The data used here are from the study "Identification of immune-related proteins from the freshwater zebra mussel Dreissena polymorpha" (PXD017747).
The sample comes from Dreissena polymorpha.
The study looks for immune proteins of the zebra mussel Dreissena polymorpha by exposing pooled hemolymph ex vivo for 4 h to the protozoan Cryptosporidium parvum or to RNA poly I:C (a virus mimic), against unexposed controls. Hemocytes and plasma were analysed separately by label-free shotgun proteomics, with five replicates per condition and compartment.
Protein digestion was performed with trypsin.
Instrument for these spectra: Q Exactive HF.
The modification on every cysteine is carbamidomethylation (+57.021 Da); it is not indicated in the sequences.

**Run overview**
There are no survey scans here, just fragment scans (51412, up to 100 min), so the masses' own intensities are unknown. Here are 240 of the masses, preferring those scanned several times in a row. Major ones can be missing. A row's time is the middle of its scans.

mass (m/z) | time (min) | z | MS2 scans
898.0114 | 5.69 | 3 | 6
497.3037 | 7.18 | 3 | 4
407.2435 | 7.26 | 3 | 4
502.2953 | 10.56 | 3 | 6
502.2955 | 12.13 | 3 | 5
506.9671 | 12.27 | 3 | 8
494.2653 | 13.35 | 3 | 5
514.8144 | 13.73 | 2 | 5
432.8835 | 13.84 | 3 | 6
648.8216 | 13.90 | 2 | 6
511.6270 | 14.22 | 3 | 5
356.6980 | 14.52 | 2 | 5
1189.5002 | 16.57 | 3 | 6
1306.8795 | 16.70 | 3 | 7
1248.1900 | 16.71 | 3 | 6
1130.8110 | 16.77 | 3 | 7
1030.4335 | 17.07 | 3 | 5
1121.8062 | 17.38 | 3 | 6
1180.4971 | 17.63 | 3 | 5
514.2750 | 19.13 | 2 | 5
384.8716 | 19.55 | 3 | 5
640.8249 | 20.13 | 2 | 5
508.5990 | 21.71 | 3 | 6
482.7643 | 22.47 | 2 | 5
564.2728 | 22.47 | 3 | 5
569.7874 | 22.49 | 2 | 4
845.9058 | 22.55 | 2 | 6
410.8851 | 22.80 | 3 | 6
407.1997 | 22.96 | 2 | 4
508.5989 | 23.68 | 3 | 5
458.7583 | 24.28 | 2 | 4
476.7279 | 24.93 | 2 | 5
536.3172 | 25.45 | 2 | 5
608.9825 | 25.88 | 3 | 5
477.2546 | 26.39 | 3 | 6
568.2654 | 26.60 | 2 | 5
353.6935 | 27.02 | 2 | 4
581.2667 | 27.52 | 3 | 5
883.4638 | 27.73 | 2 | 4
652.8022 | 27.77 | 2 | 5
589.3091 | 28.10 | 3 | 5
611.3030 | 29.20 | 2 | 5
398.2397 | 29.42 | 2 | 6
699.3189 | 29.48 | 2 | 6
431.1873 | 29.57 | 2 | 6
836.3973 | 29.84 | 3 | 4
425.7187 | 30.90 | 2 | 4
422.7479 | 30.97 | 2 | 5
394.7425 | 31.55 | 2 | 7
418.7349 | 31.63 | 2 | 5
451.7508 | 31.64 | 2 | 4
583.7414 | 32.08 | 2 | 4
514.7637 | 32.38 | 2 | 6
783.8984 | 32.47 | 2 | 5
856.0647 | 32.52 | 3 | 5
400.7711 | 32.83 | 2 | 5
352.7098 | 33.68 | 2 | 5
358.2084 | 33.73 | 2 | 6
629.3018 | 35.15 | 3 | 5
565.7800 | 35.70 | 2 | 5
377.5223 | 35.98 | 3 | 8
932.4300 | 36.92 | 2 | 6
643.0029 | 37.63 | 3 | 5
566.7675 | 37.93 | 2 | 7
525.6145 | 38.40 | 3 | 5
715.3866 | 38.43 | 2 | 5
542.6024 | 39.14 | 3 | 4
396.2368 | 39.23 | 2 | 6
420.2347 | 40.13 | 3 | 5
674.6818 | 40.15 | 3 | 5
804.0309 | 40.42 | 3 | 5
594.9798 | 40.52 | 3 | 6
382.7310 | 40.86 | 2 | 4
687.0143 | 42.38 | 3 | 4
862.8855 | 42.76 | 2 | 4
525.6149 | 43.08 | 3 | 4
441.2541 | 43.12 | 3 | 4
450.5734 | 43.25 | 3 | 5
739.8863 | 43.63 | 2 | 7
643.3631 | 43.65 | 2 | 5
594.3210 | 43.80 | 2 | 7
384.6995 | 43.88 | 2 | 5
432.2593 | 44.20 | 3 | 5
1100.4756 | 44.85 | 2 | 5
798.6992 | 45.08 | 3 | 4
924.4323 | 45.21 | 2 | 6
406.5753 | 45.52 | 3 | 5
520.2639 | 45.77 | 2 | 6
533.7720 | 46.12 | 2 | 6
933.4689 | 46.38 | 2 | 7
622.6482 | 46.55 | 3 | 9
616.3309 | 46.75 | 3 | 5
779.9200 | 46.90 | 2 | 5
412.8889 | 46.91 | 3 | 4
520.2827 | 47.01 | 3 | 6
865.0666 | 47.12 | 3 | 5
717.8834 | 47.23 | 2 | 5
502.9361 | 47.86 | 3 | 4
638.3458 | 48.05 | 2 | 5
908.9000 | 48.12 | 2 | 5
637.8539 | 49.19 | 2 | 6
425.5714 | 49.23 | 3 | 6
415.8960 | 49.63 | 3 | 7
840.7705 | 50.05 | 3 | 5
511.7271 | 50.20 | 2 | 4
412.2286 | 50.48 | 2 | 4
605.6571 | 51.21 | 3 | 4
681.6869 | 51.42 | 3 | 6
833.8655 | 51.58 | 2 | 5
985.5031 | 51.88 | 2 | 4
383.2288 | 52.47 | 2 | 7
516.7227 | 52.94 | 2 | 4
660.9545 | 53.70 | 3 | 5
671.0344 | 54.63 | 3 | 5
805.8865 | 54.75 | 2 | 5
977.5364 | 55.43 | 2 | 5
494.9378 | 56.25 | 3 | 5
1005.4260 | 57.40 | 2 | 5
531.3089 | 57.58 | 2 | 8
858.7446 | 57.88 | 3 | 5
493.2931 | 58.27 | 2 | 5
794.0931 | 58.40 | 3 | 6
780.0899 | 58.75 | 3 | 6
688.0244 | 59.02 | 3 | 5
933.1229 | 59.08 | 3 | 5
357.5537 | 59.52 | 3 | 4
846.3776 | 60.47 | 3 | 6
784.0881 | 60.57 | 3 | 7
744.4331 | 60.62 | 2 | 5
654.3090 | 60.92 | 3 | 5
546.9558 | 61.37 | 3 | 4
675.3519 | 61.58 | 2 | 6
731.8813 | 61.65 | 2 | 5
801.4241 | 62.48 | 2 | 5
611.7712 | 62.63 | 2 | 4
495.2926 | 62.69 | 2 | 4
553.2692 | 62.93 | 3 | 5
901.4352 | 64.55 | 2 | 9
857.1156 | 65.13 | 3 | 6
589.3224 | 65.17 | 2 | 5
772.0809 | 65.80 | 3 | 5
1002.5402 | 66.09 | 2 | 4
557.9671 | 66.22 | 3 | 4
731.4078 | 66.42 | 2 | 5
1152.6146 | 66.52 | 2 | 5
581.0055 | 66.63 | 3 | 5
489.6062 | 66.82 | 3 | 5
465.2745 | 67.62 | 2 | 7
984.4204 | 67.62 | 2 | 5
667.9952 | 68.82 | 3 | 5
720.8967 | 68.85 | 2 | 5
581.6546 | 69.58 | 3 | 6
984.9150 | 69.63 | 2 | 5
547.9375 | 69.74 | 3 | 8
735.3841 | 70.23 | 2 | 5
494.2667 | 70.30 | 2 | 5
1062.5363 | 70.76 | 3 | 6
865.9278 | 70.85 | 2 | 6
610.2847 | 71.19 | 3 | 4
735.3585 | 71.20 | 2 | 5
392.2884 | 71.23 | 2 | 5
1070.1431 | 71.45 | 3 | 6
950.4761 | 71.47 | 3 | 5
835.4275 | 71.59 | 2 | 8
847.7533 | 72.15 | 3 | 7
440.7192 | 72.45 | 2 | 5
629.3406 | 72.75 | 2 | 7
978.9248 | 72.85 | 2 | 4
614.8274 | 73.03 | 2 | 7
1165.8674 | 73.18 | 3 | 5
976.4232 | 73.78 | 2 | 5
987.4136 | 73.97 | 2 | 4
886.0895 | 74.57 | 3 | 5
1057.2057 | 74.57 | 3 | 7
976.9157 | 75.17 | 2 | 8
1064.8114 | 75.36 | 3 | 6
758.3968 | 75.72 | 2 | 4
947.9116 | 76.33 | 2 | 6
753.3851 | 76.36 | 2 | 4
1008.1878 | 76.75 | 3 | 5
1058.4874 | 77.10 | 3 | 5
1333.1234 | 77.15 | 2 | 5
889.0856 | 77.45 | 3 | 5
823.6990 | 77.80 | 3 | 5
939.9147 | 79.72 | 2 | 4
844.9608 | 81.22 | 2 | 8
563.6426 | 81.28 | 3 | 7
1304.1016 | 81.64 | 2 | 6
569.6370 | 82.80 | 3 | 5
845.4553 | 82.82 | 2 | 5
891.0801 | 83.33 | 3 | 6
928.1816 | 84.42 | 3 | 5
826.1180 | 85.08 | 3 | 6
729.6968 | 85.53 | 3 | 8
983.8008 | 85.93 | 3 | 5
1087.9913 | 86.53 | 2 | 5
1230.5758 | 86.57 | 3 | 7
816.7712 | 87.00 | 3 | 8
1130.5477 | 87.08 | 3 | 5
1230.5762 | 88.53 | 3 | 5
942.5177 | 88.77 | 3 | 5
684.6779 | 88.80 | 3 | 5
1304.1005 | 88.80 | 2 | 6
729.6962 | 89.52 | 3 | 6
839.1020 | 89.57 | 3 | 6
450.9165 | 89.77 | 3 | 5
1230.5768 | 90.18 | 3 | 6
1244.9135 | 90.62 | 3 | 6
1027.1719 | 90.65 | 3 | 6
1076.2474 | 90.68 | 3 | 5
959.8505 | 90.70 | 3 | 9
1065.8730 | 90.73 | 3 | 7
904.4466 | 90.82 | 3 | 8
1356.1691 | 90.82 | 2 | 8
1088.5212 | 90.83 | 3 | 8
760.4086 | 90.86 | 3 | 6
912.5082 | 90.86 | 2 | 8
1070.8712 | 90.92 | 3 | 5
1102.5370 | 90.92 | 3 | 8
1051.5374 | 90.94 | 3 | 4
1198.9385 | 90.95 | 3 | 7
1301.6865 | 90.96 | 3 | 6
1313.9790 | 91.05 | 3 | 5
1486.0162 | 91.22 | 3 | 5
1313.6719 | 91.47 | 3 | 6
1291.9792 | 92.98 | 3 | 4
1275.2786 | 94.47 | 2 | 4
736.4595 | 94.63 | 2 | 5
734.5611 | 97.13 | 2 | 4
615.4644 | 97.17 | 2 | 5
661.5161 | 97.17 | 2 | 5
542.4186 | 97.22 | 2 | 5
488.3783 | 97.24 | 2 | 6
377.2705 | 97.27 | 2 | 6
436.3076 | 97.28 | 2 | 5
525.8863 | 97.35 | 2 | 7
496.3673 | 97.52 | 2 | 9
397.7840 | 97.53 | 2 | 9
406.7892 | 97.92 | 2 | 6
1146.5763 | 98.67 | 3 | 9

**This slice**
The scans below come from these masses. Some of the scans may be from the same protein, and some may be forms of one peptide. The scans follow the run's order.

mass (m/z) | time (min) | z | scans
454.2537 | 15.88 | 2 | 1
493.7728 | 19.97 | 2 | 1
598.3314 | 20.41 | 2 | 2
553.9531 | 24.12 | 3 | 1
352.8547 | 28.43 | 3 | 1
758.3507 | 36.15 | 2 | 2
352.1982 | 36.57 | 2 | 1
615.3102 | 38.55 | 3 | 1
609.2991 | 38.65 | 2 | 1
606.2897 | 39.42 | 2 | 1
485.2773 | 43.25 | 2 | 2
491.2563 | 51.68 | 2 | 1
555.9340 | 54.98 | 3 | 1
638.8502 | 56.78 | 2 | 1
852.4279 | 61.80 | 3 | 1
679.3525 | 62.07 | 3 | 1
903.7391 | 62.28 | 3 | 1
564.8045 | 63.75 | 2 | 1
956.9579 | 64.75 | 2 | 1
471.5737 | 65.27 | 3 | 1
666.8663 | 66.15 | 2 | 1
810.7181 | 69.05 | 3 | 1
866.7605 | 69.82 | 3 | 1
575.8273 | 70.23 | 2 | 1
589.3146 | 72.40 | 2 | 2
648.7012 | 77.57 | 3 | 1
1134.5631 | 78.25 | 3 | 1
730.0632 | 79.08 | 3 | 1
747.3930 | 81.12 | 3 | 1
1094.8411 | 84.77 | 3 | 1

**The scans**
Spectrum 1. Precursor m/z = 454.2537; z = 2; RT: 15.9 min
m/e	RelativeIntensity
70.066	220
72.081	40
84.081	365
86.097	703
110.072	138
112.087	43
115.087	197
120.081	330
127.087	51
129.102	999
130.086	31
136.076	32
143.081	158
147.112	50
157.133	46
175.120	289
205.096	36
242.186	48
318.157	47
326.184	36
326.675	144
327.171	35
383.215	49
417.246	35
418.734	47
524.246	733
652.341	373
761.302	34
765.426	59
Call: AALKGYER 0.98
Source protein: alpha-mannosidase (DPMN_035724, A0A9D4M9P2)
Marked peaks:
m/z 175.120: y1
m/z 524.246: y4
m/z 652.341: y5
m/z 326.675: y5++
m/z 765.426: y6
m/z 383.215: y6++
m/z 418.734: y7++
m/z 143.081: b2
m/z 318.157: y5-NH3++
m/z 115.087: a2
m/z 242.186: LK internal
m/z 84.081: imm. K-NH3
m/z 86.097: imm. L/I
m/z 112.087: imm. R-NH3
m/z 136.076: imm. Y

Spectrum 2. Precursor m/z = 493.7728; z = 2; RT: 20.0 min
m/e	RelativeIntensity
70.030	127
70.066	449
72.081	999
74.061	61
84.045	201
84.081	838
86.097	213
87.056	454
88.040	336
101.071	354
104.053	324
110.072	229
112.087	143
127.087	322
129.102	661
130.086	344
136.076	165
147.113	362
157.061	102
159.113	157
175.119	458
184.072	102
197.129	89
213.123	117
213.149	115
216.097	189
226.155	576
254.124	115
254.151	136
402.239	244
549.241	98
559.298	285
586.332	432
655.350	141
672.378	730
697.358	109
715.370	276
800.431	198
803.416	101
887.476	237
Call: VSQLNNGVR 0.99
Source protein: non-specific protein-tyrosine kinase (DPMN_104811, A0A9D4H8F9)
Marked peaks:
m/z 175.119: y1
m/z 559.298: y5
m/z 672.378: y6
m/z 800.431: y7
m/z 887.476: y8
m/z 655.350: y6-NH3
m/z 159.113: a2
m/z 72.081: imm. V
m/z 84.045: imm. Q-NH3
m/z 86.097: imm. L/I
m/z 87.056: imm. N
m/z 101.071: imm. Q
m/z 112.087: imm. R-NH3

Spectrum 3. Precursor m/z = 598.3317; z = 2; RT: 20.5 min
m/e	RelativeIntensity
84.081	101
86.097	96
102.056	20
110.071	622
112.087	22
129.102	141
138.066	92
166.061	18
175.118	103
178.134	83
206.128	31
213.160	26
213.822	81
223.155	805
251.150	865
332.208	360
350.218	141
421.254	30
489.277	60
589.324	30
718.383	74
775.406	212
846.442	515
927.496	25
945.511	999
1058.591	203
Call: HLVAGGTAGAVSR 0.99
Source protein: EF-hand domain-containing protein (DPMN_154552, A0A9D4FNP6)
Marked peaks:
m/z 175.118: y1
m/z 489.277: y5
m/z 718.383: y8
m/z 775.406: y9
m/z 846.442: y10
m/z 945.511: y11
m/z 1058.591: y12
m/z 251.150: b2
m/z 350.218: b3
m/z 421.254: b4
m/z 927.496: y11-H2O
m/z 332.208: b3-H2O
m/z 223.155: a2
m/z 589.324: precursor-H2O++
m/z 213.160: LV internal
m/z 86.097: imm. L/I
m/z 110.071: imm. H
m/z 112.087: imm. R-NH3

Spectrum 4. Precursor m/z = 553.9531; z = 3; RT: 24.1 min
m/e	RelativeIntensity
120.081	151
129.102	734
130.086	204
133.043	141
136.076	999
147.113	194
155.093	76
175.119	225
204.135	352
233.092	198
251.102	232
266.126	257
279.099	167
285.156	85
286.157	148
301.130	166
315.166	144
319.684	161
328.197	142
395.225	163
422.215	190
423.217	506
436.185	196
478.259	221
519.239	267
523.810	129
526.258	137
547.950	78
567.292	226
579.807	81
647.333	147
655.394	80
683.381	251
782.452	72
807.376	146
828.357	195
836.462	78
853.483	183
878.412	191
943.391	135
Call: QGLREVVACKDAEGK 0.99
Source protein: PDZ domain-containing protein (DPMN_083918, A0A9D3Y9V6)
Marked peaks:
m/z 147.113: y1
m/z 204.135: y2
m/z 519.239: y5
m/z 647.333: y6
m/z 807.376: y7
m/z 878.412: y8
m/z 683.381: b6
m/z 782.452: b7
m/z 853.483: b8
m/z 129.102: y1-H2O
m/z 130.086: y1-NH3
m/z 315.166: y3-H2O
m/z 567.292: b5-NH3
m/z 836.462: b8-NH3
m/z 547.950: precursor-H2O+++
m/z 133.043: imm. C(cam)

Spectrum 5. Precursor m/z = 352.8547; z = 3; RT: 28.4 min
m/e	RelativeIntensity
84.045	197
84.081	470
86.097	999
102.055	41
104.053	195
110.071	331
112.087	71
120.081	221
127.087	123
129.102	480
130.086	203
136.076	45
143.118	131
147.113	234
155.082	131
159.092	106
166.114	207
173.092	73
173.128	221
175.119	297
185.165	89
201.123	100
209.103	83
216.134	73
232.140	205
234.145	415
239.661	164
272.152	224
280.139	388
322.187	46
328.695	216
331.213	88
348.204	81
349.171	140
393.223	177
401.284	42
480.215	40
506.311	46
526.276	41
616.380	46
Call: AAHILAMDSK 0.99
Source protein: non-specific protein-tyrosine kinase (DPMN_104811, A0A9D4H8F9)
Marked peaks:
m/z 147.113: y1
m/z 234.145: y2
m/z 349.171: y3
m/z 480.215: y4
m/z 280.139: b3
m/z 393.223: b4
m/z 506.311: b5
m/z 129.102: y1-H2O
m/z 130.086: y1-NH3
m/z 216.134: y2-H2O
m/z 209.103: AH internal
m/z 322.187: AHI internal
m/z 84.081: imm. K-NH3
m/z 86.097: imm. L/I
m/z 104.053: imm. M
m/z 110.071: imm. H

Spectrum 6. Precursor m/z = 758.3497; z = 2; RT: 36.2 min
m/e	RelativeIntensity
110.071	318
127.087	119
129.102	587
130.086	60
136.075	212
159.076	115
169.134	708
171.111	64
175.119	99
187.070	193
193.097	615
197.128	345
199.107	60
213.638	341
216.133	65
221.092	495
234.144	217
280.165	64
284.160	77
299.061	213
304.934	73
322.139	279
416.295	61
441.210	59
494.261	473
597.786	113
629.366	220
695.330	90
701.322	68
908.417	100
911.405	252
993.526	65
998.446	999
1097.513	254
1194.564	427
Call: GYTPVSSESNPYSK 0.99
Source protein: non-specific protein-tyrosine kinase (DPMN_104811, A0A9D4H8F9)
Marked peaks:
m/z 234.144: y2
m/z 494.261: y4
m/z 695.330: y6
m/z 911.405: y8
m/z 998.446: y9
m/z 1097.513: y10
m/z 1194.564: y11
m/z 597.786: y11++
m/z 221.092: b2
m/z 322.139: b3
m/z 908.417: b9
m/z 129.102: y1-H2O
m/z 130.086: y1-NH3
m/z 216.133: y2-H2O
m/z 193.097: a2
m/z 169.134: PV-CO internal
m/z 171.111: TP-CO internal
m/z 197.128: PV internal
m/z 199.107: TP internal
m/z 284.160: PVS internal
m/z 136.075: imm. Y

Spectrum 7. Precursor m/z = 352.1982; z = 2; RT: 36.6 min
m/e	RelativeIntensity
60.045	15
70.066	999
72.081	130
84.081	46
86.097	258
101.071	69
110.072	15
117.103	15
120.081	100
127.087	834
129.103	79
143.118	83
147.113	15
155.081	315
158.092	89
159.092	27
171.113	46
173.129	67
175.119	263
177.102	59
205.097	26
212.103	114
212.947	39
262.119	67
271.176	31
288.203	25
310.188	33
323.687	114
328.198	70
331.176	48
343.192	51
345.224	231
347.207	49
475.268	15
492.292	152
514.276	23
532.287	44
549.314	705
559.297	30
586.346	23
Call: GPGFGIR 0.99
Source protein: NADH dehydrogenase [ubiquinone] flavoprotein 2, mitochondrial (DPMN_173820, A0A9D4E4V0)
Marked peaks:
m/z 175.119: y1
m/z 288.203: y2
m/z 345.224: y3
m/z 492.292: y4
m/z 549.314: y5
m/z 323.687: y6++
m/z 155.081: b2
m/z 212.103: b3
m/z 158.092: y1-NH3
m/z 271.176: y2-NH3
m/z 328.198: y3-NH3
m/z 475.268: y4-NH3
m/z 532.287: y5-NH3
m/z 127.087: a2
m/z 343.192: precursor-H2O++
m/z 143.118: GI-CO internal
m/z 171.113: GI internal
m/z 177.102: GF-CO internal
m/z 205.097: GF internal
m/z 262.119: GFG internal
m/z 70.066: imm. P
m/z 86.097: imm. L/I
m/z 120.081: imm. F

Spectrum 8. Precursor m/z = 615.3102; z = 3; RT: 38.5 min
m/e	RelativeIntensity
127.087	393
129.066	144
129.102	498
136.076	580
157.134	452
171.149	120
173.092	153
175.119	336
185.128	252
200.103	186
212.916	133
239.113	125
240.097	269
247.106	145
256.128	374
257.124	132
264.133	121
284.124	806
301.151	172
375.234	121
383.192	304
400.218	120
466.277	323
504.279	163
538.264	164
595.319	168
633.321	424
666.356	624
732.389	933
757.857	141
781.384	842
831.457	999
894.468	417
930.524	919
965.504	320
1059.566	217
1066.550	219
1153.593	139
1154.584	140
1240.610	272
Call: LAQQYSSTALDAEYRK 0.99
Source protein: non-specific protein-tyrosine kinase (DPMN_104811, A0A9D4H8F9)
Marked peaks:
m/z 466.277: y3
m/z 595.319: y4
m/z 666.356: y5
m/z 781.384: y6
m/z 894.468: y7
m/z 965.504: y8
m/z 1066.550: y9
m/z 1153.593: y10
m/z 1240.610: y11
m/z 185.128: b2
m/z 129.102: y1-H2O
m/z 757.857: y13-NH3++
m/z 157.134: a2
m/z 136.076: imm. Y

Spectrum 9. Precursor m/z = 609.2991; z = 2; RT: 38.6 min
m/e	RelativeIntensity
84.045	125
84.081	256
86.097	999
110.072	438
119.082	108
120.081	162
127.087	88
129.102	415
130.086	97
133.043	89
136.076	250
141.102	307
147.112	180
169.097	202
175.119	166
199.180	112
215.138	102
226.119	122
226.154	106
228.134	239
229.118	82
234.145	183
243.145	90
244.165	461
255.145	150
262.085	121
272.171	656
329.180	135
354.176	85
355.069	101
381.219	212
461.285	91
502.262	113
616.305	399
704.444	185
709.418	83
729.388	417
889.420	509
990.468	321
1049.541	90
Call: GGLTCLNTEPR 0.99
Source protein: NADH dehydrogenase [ubiquinone] flavoprotein 2, mitochondrial (DPMN_173820, A0A9D4E4V0)
Marked peaks:
m/z 175.119: y1
m/z 272.171: y2
m/z 502.262: y4
m/z 616.305: y5
m/z 729.388: y6
m/z 889.420: y7
m/z 990.468: y8
m/z 228.134: b3
m/z 329.180: b4
m/z 255.145: y2-NH3
m/z 215.138: LT internal
m/z 262.085: TC internal
m/z 84.045: imm. E-H2O
m/z 86.097: imm. L/I
m/z 133.043: imm. C(cam)

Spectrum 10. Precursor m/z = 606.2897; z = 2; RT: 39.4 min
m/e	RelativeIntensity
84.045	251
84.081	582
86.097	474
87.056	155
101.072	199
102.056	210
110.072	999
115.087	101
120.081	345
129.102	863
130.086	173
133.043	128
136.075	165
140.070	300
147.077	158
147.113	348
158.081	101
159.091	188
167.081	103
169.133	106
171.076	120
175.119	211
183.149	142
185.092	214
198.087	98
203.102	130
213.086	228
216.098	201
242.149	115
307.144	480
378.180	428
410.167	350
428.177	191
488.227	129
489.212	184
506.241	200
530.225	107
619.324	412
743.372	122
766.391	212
Call: ETNTFLQACK 0.99
Source protein: alpha-mannosidase (DPMN_035724, A0A9D4M9P2)
Marked peaks:
m/z 147.113: y1
m/z 307.144: y2
m/z 378.180: y3
m/z 506.241: y4
m/z 619.324: y5
m/z 766.391: y6
m/z 129.102: y1-H2O
m/z 130.086: y1-NH3
m/z 488.227: y4-H2O
m/z 489.212: y4-NH3
m/z 213.086: b2-H2O
m/z 428.177: b4-H2O
m/z 102.056: a1
m/z 203.102: a2
m/z 84.045: imm. E-H2O
m/z 84.081: imm. K-NH3
m/z 86.097: imm. L/I
m/z 87.056: imm. N
m/z 101.072: imm. Q
m/z 120.081: imm. F
m/z 133.043: imm. C(cam)

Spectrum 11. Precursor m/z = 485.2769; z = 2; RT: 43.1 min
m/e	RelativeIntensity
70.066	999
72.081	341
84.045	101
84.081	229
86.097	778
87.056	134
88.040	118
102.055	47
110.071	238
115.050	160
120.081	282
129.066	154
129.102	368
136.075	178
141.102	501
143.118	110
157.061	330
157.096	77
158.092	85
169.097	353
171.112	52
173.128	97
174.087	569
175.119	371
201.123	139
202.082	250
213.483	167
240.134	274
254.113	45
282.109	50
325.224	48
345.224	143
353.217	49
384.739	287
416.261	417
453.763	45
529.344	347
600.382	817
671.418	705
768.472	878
Call: NSPAALAGLR 0.99
Source protein: PDZ domain-containing protein (DPMN_083918, A0A9D3Y9V6)
Marked peaks:
m/z 175.119: y1
m/z 345.224: y3
m/z 416.261: y4
m/z 529.344: y5
m/z 600.382: y6
m/z 671.418: y7
m/z 768.472: y8
m/z 384.739: y8++
m/z 202.082: b2
m/z 158.092: y1-NH3
m/z 282.109: b3-NH3
m/z 87.056: a1
m/z 174.087: a2
m/z 129.066: AG internal
m/z 141.102: PA-CO internal
m/z 143.118: GL-CO internal
m/z 169.097: PA internal
m/z 171.112: GL internal
m/z 240.134: PAA internal
m/z 353.217: PAAL internal
m/z 70.066: imm. P
m/z 86.097: imm. L/I

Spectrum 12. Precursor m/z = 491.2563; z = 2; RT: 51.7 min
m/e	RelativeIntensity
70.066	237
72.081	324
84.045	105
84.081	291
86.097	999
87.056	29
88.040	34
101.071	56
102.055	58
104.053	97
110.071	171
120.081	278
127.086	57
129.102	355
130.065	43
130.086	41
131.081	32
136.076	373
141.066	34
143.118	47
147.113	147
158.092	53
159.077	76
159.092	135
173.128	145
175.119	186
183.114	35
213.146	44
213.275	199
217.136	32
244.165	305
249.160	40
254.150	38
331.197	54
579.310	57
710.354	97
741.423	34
Call: ASLMTFSPK 0.99
Source protein: Eukaryotic translation initiation factor 2A (DPMN_134708, A0A9D4G2I4)
Marked peaks:
m/z 147.113: y1
m/z 244.165: y2
m/z 331.197: y3
m/z 579.310: y5
m/z 710.354: y6
m/z 159.077: b2
m/z 129.102: y1-H2O
m/z 130.086: y1-NH3
m/z 141.066: b2-H2O
m/z 254.150: b3-H2O
m/z 131.081: a2
m/z 70.066: imm. P
m/z 84.081: imm. K-NH3
m/z 86.097: imm. L/I
m/z 104.053: imm. M
m/z 120.081: imm. F

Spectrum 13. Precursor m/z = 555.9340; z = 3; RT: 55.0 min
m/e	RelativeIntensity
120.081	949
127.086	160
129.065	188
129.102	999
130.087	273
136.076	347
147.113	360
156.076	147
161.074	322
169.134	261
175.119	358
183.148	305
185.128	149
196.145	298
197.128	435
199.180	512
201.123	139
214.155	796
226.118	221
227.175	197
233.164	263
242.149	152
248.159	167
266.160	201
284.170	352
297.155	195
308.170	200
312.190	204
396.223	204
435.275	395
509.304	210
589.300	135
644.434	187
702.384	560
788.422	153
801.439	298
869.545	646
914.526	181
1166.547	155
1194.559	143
Call: GMEDRFPMFTAVHK 0.60
Source protein: Glycerol-3-phosphate dehydrogenase [NAD(+)] (DPMN_078479, A0A9D4BQ97), if the peptide is right
Marked peaks:
m/z 147.113: y1
m/z 284.170: y2
m/z 702.384: y6
m/z 129.102: y1-H2O
m/z 130.087: y1-NH3
m/z 266.160: y2-H2O
m/z 161.074: a2
m/z 308.170: AVH internal
m/z 120.081: imm. F

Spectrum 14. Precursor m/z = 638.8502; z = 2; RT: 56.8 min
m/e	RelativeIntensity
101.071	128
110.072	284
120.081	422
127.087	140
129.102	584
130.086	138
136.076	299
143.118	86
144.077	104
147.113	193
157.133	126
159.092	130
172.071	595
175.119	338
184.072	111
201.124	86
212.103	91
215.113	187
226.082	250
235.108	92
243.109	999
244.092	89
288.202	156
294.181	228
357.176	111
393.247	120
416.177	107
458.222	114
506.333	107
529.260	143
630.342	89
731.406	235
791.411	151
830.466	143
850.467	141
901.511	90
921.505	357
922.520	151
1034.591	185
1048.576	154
Call: NGAIATNELVFK 0.99
Source protein: alpha-mannosidase (DPMN_035724, A0A9D4M9P2)
Marked peaks:
m/z 147.113: y1
m/z 294.181: y2
m/z 393.247: y3
m/z 506.333: y4
m/z 850.467: y7
m/z 921.505: y8
m/z 1034.591: y9
m/z 172.071: b2
m/z 243.109: b3
m/z 129.102: y1-H2O
m/z 130.086: y1-NH3
m/z 731.406: y6-H2O
m/z 226.082: b3-NH3
m/z 144.077: a2
m/z 215.113: a3
m/z 244.092: NE internal
m/z 357.176: NEL internal
m/z 416.177: ATNE internal
m/z 458.222: TNEL internal
m/z 120.081: imm. F

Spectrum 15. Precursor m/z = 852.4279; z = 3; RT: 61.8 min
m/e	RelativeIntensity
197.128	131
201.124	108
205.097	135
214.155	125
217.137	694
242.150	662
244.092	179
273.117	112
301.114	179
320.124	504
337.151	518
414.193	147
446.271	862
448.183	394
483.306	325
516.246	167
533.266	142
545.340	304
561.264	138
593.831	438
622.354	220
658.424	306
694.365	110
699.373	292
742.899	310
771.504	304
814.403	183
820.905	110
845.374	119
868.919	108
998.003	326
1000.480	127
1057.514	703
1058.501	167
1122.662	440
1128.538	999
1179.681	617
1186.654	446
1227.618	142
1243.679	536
Call: FGDQILQINGQNVAGWDTDKAHK 0.99
Source protein: PDZ domain-containing protein (DPMN_083918, A0A9D3Y9V6)
Marked peaks:
m/z 483.306: y4
m/z 699.373: y6
m/z 814.403: y7
m/z 1000.480: y8
m/z 1057.514: y9
m/z 1128.538: y10
m/z 1227.618: y11
m/z 820.905: y15++
m/z 998.003: y18++
m/z 205.097: b2
m/z 320.124: b3
m/z 448.183: b4
m/z 561.264: b5
m/z 868.919: y16-NH3++
m/z 301.114: GDQ internal

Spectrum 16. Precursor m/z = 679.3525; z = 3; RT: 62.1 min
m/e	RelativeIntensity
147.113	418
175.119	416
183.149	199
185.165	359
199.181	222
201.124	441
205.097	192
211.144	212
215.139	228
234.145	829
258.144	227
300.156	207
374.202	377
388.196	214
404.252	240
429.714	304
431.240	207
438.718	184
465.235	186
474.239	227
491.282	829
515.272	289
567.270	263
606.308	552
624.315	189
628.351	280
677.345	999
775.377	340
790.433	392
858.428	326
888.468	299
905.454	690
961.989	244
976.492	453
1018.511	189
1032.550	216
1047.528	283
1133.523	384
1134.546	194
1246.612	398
Call: IPNRFPYTAADLADSGISK 0.99
Source protein: non-specific protein-tyrosine kinase (DPMN_104811, A0A9D4H8F9)
Marked peaks:
m/z 147.113: y1
m/z 234.145: y2
m/z 404.252: y4
m/z 491.282: y5
m/z 606.308: y6
m/z 677.345: y7
m/z 790.433: y8
m/z 905.454: y9
m/z 976.492: y10
m/z 1047.528: y11
m/z 961.989: y18++
m/z 211.144: b2
m/z 628.351: b5
m/z 888.468: b7
m/z 1246.612: b11
m/z 515.272: y11-H2O++
m/z 183.149: a2
m/z 201.124: IS internal
m/z 258.144: SGI internal
m/z 300.156: ADL internal

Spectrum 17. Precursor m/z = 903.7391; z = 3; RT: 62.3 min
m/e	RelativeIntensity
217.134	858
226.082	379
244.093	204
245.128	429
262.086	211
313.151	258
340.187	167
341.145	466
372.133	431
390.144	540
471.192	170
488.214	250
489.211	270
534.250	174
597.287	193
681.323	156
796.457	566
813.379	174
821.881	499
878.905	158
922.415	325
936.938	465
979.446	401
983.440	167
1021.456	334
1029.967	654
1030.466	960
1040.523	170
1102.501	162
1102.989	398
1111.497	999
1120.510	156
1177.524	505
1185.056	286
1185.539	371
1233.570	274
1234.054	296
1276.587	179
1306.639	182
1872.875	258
Call: (ac)-SNPFYTNSNPFENDEDNHTIRR 0.90
Source protein: t-SNARE coiled-coil homology domain-containing protein (DPMN_100216, A0A9D4LGD6)
Marked peaks:
m/z 796.457: y6
m/z 1040.523: y8
m/z 821.881: y13++
m/z 878.905: y14++
m/z 922.415: y15++
m/z 979.446: y16++
m/z 1029.967: y17++
m/z 1111.497: y18++
m/z 244.093: b2
m/z 341.145: b3
m/z 488.214: b4
m/z 1021.456: y17-NH3++
m/z 1102.501: y18-H2O++
m/z 1102.989: y18-NH3++
m/z 226.082: b2-H2O
m/z 471.192: b4-NH3
m/z 313.151: a3
m/z 217.134: PF-CO internal
m/z 245.128: PF internal
m/z 1030.466: y17++ M+1

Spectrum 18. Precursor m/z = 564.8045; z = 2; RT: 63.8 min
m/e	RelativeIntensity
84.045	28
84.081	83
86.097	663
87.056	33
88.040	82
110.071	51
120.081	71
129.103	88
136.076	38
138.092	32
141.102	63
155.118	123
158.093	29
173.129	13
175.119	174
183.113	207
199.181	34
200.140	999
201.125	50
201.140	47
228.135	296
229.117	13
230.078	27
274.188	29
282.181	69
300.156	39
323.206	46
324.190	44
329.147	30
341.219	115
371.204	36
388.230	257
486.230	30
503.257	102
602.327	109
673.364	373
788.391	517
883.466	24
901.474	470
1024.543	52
Call: NLLDAVDNVR 0.99
Source protein: non-specific protein-tyrosine kinase (DPMN_104811, A0A9D4H8F9)
Marked peaks:
m/z 175.119: y1
m/z 274.188: y2
m/z 388.230: y3
m/z 503.257: y4
m/z 602.327: y5
m/z 673.364: y6
m/z 788.391: y7
m/z 901.474: y8
m/z 228.135: b2
m/z 341.219: b3
m/z 158.093: y1-NH3
m/z 371.204: y3-NH3
m/z 486.230: y4-NH3
m/z 883.466: y8-H2O
m/z 323.206: b3-H2O
m/z 324.190: b3-NH3
m/z 87.056: a1
m/z 200.140: a2
m/z 201.125: LD-CO internal
m/z 229.117: LD internal
m/z 230.078: DN internal
m/z 300.156: LDA internal
m/z 329.147: VDN internal
m/z 86.097: imm. L/I
m/z 88.040: imm. D

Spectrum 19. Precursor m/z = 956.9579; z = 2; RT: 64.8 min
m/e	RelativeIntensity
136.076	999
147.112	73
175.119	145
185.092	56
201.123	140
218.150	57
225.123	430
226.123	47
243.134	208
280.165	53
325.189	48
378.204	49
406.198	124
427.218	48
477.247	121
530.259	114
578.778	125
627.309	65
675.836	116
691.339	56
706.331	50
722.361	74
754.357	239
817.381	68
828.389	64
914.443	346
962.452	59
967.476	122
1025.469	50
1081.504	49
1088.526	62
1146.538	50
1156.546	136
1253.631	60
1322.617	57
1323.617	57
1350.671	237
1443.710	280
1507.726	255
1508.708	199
Call: (ac)-SLYPSLEDM(ox)KVDQMAK 0.99
Source protein: PDZ domain-containing protein (DPMN_083918, A0A9D3Y9V6)
Marked peaks:
m/z 147.112: y1
m/z 218.150: y2
m/z 477.247: y4
m/z 691.339: y6
m/z 1081.504: y9
m/z 1323.617: y11
m/z 1507.726: y13
m/z 754.357: y13++
m/z 243.134: b2
m/z 406.198: b3
m/z 201.123: y2-NH3
m/z 1146.538: y10-CH4SO
m/z 1443.710: y13-CH4SO
m/z 722.361: y13-CH4SO++
m/z 225.123: b2-H2O
m/z 378.204: a3
m/z 185.092: PS internal
m/z 427.218: PSLE internal
m/z 136.076: imm. Y

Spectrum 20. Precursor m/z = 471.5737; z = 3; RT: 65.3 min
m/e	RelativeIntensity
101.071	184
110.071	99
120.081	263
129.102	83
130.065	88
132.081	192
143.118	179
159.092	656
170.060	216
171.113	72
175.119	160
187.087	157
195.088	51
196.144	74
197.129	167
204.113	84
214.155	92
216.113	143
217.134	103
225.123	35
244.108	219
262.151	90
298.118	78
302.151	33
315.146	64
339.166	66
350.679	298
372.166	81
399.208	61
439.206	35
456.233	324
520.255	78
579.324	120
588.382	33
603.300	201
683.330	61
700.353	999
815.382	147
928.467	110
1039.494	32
Call: IGWQIDPFGHSR 0.99
Source protein: alpha-mannosidase (DPMN_035724, A0A9D4M9P2)
Marked peaks:
m/z 175.119: y1
m/z 262.151: y2
m/z 399.208: y3
m/z 456.233: y4
m/z 603.300: y5
m/z 302.151: y5++
m/z 700.353: y6
m/z 350.679: y6++
m/z 815.382: y7
m/z 928.467: y8
m/z 171.113: b2
m/z 439.206: y4-NH3
m/z 683.330: y6-NH3
m/z 1039.494: y9-NH3
m/z 520.255: y9-NH3++
m/z 143.118: a2
m/z 195.088: GH internal
m/z 216.113: GW-CO internal
m/z 244.108: GW internal
m/z 315.146: WQ internal
m/z 372.166: GWQ internal
m/z 101.071: imm. Q
m/z 110.071: imm. H
m/z 120.081: imm. F
m/z 159.092: imm. W

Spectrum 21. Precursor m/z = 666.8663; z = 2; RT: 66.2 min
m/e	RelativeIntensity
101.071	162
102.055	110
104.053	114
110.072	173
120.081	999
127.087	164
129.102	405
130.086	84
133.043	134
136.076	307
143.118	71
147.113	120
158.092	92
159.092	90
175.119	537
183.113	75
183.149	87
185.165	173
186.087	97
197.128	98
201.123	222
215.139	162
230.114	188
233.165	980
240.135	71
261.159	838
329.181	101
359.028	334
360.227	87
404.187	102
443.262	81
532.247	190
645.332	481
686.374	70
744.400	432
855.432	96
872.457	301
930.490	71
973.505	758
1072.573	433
Call: FLVTQVLQNDR 0.99
Source protein: Ras-related protein Rab (DPMN_187578, A0A9D4IAJ9)
Marked peaks:
m/z 175.119: y1
m/z 404.187: y3
m/z 532.247: y4
m/z 645.332: y5
m/z 744.400: y6
m/z 872.457: y7
m/z 973.505: y8
m/z 1072.573: y9
m/z 261.159: b2
m/z 360.227: b3
m/z 158.092: y1-NH3
m/z 855.432: y7-NH3
m/z 443.262: b4-H2O
m/z 233.165: a2
m/z 183.113: VT-H2O internal
m/z 201.123: VT internal
m/z 230.114: TQ internal
m/z 329.181: VTQ internal
m/z 101.071: imm. Q
m/z 120.081: imm. F

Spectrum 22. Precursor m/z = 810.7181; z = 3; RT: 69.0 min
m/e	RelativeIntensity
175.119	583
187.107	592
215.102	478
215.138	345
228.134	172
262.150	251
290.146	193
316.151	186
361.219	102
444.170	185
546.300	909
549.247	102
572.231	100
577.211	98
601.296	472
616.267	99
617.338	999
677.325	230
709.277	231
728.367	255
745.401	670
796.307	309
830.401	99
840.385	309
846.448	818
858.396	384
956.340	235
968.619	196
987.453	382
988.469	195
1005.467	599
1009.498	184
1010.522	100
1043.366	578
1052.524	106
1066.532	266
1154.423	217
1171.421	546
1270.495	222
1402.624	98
Call: EIDLSHYFPSSSGYTQAGQVSR picked at isotope +1 0.99
Source protein: non-specific protein-tyrosine kinase (DPMN_104811, A0A9D4H8F9)
Marked peaks:
m/z 175.119: y1
m/z 262.150: y2
m/z 361.219: y3
m/z 546.300: y5
m/z 617.338: y6
m/z 745.401: y7
m/z 846.448: y8
m/z 1009.498: y9
m/z 1066.532: y10
m/z 858.396: b7
m/z 1005.467: b8
m/z 728.367: y7-NH3
m/z 677.325: b6-H2O
m/z 840.385: b7-H2O
m/z 987.453: b8-H2O
m/z 1402.624: b13-H2O
m/z 215.138: a2
m/z 830.401: a7
m/z 187.107: VS internal
m/z 228.134: QV internal
m/z 316.151: DLS internal

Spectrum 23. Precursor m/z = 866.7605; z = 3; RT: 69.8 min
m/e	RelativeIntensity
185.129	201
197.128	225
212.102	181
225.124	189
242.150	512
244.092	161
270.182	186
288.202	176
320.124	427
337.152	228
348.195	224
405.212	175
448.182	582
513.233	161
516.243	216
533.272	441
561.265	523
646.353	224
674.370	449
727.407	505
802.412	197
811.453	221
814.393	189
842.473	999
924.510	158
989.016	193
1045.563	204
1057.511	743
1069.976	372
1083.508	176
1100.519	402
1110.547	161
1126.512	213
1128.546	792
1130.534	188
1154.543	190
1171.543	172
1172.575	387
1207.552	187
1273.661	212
Call: unidentified

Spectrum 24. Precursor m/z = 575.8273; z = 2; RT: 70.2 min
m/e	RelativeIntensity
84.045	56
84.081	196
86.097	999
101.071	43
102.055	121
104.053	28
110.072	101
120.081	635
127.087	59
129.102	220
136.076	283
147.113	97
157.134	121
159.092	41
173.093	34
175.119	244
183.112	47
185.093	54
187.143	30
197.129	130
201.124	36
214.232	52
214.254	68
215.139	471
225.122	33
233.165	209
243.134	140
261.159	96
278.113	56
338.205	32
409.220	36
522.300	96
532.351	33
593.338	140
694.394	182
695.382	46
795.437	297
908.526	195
Call: EILTTALSFR 0.99
Source protein: Mab-21-like HhH/H2TH-like domain-containing protein (DPMN_065374, A0A9D4CFA6)
Marked peaks:
m/z 175.119: y1
m/z 409.220: y3
m/z 522.300: y4
m/z 593.338: y5
m/z 694.394: y6
m/z 795.437: y7
m/z 908.526: y8
m/z 243.134: b2
m/z 225.122: b2-H2O
m/z 338.205: b3-H2O
m/z 102.055: a1
m/z 215.139: a2
m/z 173.093: TA internal
m/z 183.112: LS-H2O internal
m/z 201.124: LS internal
m/z 84.045: imm. E-H2O
m/z 86.097: imm. L/I
m/z 120.081: imm. F

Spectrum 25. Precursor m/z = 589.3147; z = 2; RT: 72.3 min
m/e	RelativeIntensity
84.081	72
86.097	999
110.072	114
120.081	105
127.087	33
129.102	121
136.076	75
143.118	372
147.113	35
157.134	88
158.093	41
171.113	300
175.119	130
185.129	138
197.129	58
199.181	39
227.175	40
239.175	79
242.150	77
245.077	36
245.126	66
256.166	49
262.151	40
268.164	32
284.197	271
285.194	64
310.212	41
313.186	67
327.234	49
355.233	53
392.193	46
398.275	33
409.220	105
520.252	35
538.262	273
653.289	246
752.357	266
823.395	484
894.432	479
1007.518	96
Call: GLLAAVDEFSR 0.99
Source protein: non-specific protein-tyrosine kinase (DPMN_104811, A0A9D4H8F9)
Marked peaks:
m/z 175.119: y1
m/z 262.151: y2
m/z 409.220: y3
m/z 538.262: y4
m/z 653.289: y5
m/z 752.357: y6
m/z 823.395: y7
m/z 894.432: y8
m/z 1007.518: y9
m/z 171.113: b2
m/z 284.197: b3
m/z 355.233: b4
m/z 158.093: y1-NH3
m/z 245.126: y2-NH3
m/z 392.193: y3-NH3
m/z 520.252: y4-H2O
m/z 143.118: a2
m/z 157.134: LA-CO internal
m/z 185.129: LA internal
m/z 199.181: LL-CO internal
m/z 227.175: LL internal
m/z 242.150: AAV internal
m/z 245.077: DE internal
m/z 256.166: LAA internal
m/z 86.097: imm. L/I
m/z 120.081: imm. F

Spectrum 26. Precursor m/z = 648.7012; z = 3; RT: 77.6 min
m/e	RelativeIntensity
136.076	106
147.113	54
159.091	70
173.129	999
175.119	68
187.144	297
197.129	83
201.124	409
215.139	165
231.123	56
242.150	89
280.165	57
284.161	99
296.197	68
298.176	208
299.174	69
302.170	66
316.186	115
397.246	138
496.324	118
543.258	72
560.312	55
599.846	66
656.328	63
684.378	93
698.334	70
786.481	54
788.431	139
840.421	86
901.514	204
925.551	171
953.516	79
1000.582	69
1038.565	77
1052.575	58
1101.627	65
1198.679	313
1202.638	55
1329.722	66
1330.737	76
Call: TVTITVMPTVIYEHIVK 0.99
Source protein: PDZ domain-containing protein (DPMN_083918, A0A9D3Y9V6)
Marked peaks:
m/z 147.113: y1
m/z 496.324: y4
m/z 788.431: y6
m/z 901.514: y7
m/z 1000.582: y8
m/z 1101.627: y9
m/z 1198.679: y10
m/z 599.846: y10++
m/z 1329.722: y11
m/z 201.124: b2
m/z 302.170: b3
m/z 284.161: b3-H2O
m/z 397.246: b4-H2O
m/z 173.129: a2
m/z 187.144: TI-CO internal
m/z 197.129: TI-H2O internal
m/z 215.139: TI internal
m/z 280.165: PTV-H2O internal
m/z 298.176: PTV internal
m/z 316.186: TIT internal
m/z 543.258: IYEH internal
m/z 136.076: imm. Y
m/z 1330.737: y11 M+1

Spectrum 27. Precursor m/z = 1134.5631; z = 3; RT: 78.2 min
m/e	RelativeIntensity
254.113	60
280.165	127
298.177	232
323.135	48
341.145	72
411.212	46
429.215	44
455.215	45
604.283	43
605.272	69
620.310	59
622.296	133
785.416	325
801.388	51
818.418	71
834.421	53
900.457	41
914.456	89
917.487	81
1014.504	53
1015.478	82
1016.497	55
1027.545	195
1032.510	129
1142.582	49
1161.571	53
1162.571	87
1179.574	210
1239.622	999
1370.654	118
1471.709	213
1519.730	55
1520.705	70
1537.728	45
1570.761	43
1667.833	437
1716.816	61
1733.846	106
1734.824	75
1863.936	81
Call: QLHDQPVVDFPSSSPVPVTMPDLEPEEIAAR picked at isotope +1 0.99
Source protein: non-specific protein-tyrosine kinase (DPMN_104811, A0A9D4H8F9)
Marked peaks:
m/z 280.165: y5++
m/z 785.416: y7
m/z 914.456: y8
m/z 1027.545: y9
m/z 1142.582: y10
m/z 1239.622: y11
m/z 620.310: y11++
m/z 1370.654: y12
m/z 1471.709: y13
m/z 1570.761: y14
m/z 1667.833: y15
m/z 834.421: y15++
m/z 1863.936: y17
m/z 622.296: b5
m/z 818.418: b7
m/z 917.487: b8
m/z 1032.510: b9
m/z 1179.574: b10
m/z 1537.728: b14
m/z 1733.846: b16
m/z 604.283: b5-H2O
m/z 605.272: b5-NH3
m/z 801.388: b7-NH3
m/z 900.457: b8-NH3
m/z 1014.504: b9-H2O
m/z 1015.478: b9-NH3
m/z 1161.571: b10-H2O
m/z 1519.730: b14-H2O
m/z 1520.705: b14-NH3
m/z 1716.816: b16-NH3
m/z 298.177: PVT internal
m/z 341.145: DQP internal
m/z 429.215: PVTM internal
m/z 455.215: PDLE internal
m/z 1162.571: b10-H2O M+1

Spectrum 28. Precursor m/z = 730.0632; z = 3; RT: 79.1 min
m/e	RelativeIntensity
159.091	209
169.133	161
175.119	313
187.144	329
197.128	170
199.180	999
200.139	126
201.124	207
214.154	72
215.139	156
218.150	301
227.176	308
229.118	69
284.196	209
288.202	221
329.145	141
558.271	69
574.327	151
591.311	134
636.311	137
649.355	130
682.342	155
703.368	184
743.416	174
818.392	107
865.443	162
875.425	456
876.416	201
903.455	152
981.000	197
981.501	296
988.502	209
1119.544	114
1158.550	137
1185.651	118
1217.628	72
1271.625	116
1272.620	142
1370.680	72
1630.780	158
Call: LIGVCSESRPVWIVMELAK picked at isotope +1 0.75
Source protein: non-specific protein-tyrosine kinase (DPMN_104811, A0A9D4H8F9), if the peptide is right
Marked peaks:
m/z 218.150: y2
m/z 591.311: y5
m/z 1185.651: y10
m/z 981.000: y17++
m/z 227.176: b2
m/z 284.196: b3
m/z 200.139: y2-H2O
m/z 201.124: y2-NH3
m/z 199.180: a2
m/z 159.091: imm. W
m/z 981.501: y17++ M+1

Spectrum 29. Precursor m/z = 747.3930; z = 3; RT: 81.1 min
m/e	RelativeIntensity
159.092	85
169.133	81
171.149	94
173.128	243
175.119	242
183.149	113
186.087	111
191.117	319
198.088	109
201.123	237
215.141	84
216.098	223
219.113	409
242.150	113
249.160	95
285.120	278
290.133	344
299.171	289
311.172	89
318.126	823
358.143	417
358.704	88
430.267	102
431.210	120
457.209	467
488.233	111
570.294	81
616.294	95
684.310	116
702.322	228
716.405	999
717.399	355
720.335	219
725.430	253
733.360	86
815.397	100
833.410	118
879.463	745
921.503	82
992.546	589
Call: FAAGSSAGAISQSIIYPMEVLK 0.90
Source protein: EF-hand domain-containing protein (DPMN_154552, A0A9D4FNP6)
Marked peaks:
m/z 716.405: y6
m/z 358.704: y6++
m/z 879.463: y7
m/z 992.546: y8
m/z 219.113: b2
m/z 720.335: b9
m/z 833.410: b10
m/z 702.322: b9-H2O
m/z 815.397: b10-H2O
m/z 191.117: a2
m/z 198.088: AGS-H2O internal
m/z 216.098: AGS internal
m/z 242.150: GAI internal
m/z 358.143: PME internal
m/z 457.209: PMEV internal
m/z 570.294: PMEVL internal

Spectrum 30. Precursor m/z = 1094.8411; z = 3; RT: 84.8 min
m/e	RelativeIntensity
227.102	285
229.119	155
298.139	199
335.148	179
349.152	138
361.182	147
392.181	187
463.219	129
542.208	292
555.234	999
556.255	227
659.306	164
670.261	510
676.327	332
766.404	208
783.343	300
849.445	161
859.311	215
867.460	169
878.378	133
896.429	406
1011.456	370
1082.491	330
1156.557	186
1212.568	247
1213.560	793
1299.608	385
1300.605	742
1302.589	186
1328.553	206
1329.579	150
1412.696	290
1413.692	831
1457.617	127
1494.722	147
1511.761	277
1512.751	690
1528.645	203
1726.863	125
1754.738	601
Call: IAGANEPLTITCSSLPEAEDMADLIDGYCR 0.90
Source protein: non-specific protein-tyrosine kinase (DPMN_104811, A0A9D4H8F9)
Marked peaks:
m/z 335.148: y2
m/z 555.234: y4
m/z 670.261: y5
m/z 783.343: y6
m/z 392.181: y6++
m/z 896.429: y7
m/z 1011.456: y8
m/z 1082.491: y9
m/z 1328.553: y11
m/z 1457.617: y12
m/z 1528.645: y13
m/z 1754.738: y15
m/z 766.404: b8
m/z 867.460: b9
m/z 849.445: b9-H2O
m/z 1511.761: b15-NH3
m/z 227.102: EP internal
m/z 298.139: PEA internal
m/z 542.208: PEAED internal
Likely co-fragmented peptide: DLYANVVLSGGTTMFSGIADR (2+, m/z 1094.04): b2 229.119, y3 361.182, b4 463.219, b6 676.327, y12 1212.568, y13 1299.608

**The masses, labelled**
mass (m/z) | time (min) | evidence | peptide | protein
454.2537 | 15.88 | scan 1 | AALKGYER | alpha-mannosidase (A0A9D4M9P2)
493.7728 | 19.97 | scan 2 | VSQLNNGVR | non-specific protein-tyrosine kinase (A0A9D4H8F9)
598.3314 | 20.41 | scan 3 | HLVAGGTAGAVSR | EF-hand domain-containing protein (A0A9D4FNP6)
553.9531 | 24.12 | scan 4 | QGLREVVACKDAEGK | PDZ domain-containing protein (A0A9D3Y9V6)
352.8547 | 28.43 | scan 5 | AAHILAMDSK | non-specific protein-tyrosine kinase (A0A9D4H8F9)
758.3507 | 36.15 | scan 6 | GYTPVSSESNPYSK | non-specific protein-tyrosine kinase (A0A9D4H8F9)
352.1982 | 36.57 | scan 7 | GPGFGIR | NADH dehydrogenase [ubiquinone] flavoprotein 2, mitochondrial (A0A9D4E4V0)
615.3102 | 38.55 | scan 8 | LAQQYSSTALDAEYRK | non-specific protein-tyrosine kinase (A0A9D4H8F9)
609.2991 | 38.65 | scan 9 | GGLTCLNTEPR | NADH dehydrogenase [ubiquinone] flavoprotein 2, mitochondrial (A0A9D4E4V0)
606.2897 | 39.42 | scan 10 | ETNTFLQACK | alpha-mannosidase (A0A9D4M9P2)
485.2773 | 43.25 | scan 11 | NSPAALAGLR | PDZ domain-containing protein (A0A9D3Y9V6)
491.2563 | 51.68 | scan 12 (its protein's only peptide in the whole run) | ASLMTFSPK | Eukaryotic translation initiation factor 2A (A0A9D4G2I4) (rests on one peptide)
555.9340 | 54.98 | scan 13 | GMEDRFPMFTAVHK (uncertain) | Glycerol-3-phosphate dehydrogenase [NAD(+)] (A0A9D4BQ97), if the peptide is right
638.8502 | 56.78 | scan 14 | NGAIATNELVFK | alpha-mannosidase (A0A9D4M9P2)
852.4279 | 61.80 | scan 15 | FGDQILQINGQNVAGWDTDKAHK | PDZ domain-containing protein (A0A9D3Y9V6)
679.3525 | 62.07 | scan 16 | IPNRFPYTAADLADSGISK | non-specific protein-tyrosine kinase (A0A9D4H8F9)
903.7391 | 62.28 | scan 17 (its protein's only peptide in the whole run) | (ac)-SNPFYTNSNPFENDEDNHTIRR | t-SNARE coiled-coil homology domain-containing protein (A0A9D4LGD6) (rests on one peptide)
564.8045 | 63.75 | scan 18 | NLLDAVDNVR | non-specific protein-tyrosine kinase (A0A9D4H8F9)
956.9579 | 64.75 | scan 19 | (ac)-SLYPSLEDM(ox)KVDQMAK | PDZ domain-containing protein (A0A9D3Y9V6)
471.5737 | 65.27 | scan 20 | IGWQIDPFGHSR | alpha-mannosidase (A0A9D4M9P2)
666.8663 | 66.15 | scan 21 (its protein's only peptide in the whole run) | FLVTQVLQNDR | Ras-related protein Rab (A0A9D4IAJ9) (rests on one peptide)
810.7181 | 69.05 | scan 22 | EIDLSHYFPSSSGYTQAGQVSR picked at isotope +1 | non-specific protein-tyrosine kinase (A0A9D4H8F9)
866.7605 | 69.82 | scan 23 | unassigned | -
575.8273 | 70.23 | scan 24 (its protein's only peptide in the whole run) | EILTTALSFR | Mab-21-like HhH/H2TH-like domain-containing protein (A0A9D4CFA6) (rests on one peptide)
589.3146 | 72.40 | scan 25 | GLLAAVDEFSR | non-specific protein-tyrosine kinase (A0A9D4H8F9)
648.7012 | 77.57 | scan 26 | TVTITVMPTVIYEHIVK | PDZ domain-containing protein (A0A9D3Y9V6)
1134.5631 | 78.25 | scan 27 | QLHDQPVVDFPSSSPVPVTMPDLEPEEIAAR picked at isotope +1 | non-specific protein-tyrosine kinase (A0A9D4H8F9)
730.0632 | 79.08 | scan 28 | LIGVCSESRPVWIVMELAK picked at isotope +1 (uncertain) | non-specific protein-tyrosine kinase (A0A9D4H8F9), if the peptide is right
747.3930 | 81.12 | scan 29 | FAAGSSAGAISQSIIYPMEVLK | EF-hand domain-containing protein (A0A9D4FNP6)
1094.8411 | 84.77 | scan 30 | IAGANEPLTITCSSLPEAEDMADLIDGYCR | non-specific protein-tyrosine kinase (A0A9D4H8F9)

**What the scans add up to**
- Scans 1, 10, 14 and 20: 4 peptides of alpha-mannosidase (DPMN_035724, A0A9D4M9P2). These scans cover residues 484-495, 690-707 and 859-870 of its 1342 residues.
- Scans 2, 5, 6, 8, 16, 18, 22, 25, 27 and 30: 10 peptides of non-specific protein-tyrosine kinase (DPMN_104811, A0A9D4H8F9). These scans cover residues 256-285, 746-781, 798-816, 825-855, 1008-1018, 1048-1063 and 1068-1096 of its 1096 residues. Scan 28 may belong here too.
- Scans 3 and 29: 2 peptides of EF-hand domain-containing protein (DPMN_154552, A0A9D4FNP6). These scans cover residues 189-201 and 287-308 of its 474 residues.
- Scans 4, 11, 15, 19 and 26: 5 peptides of PDZ domain-containing protein (DPMN_083918, A0A9D3Y9V6). These scans cover residues 2-17, 110-124, 144-176 and 264-280 of its 298 residues.
- Scans 7 and 9: 2 peptides of NADH dehydrogenase [ubiquinone] flavoprotein 2, mitochondrial (DPMN_173820, A0A9D4E4V0). These scans cover residues 155-172 of its 175 residues.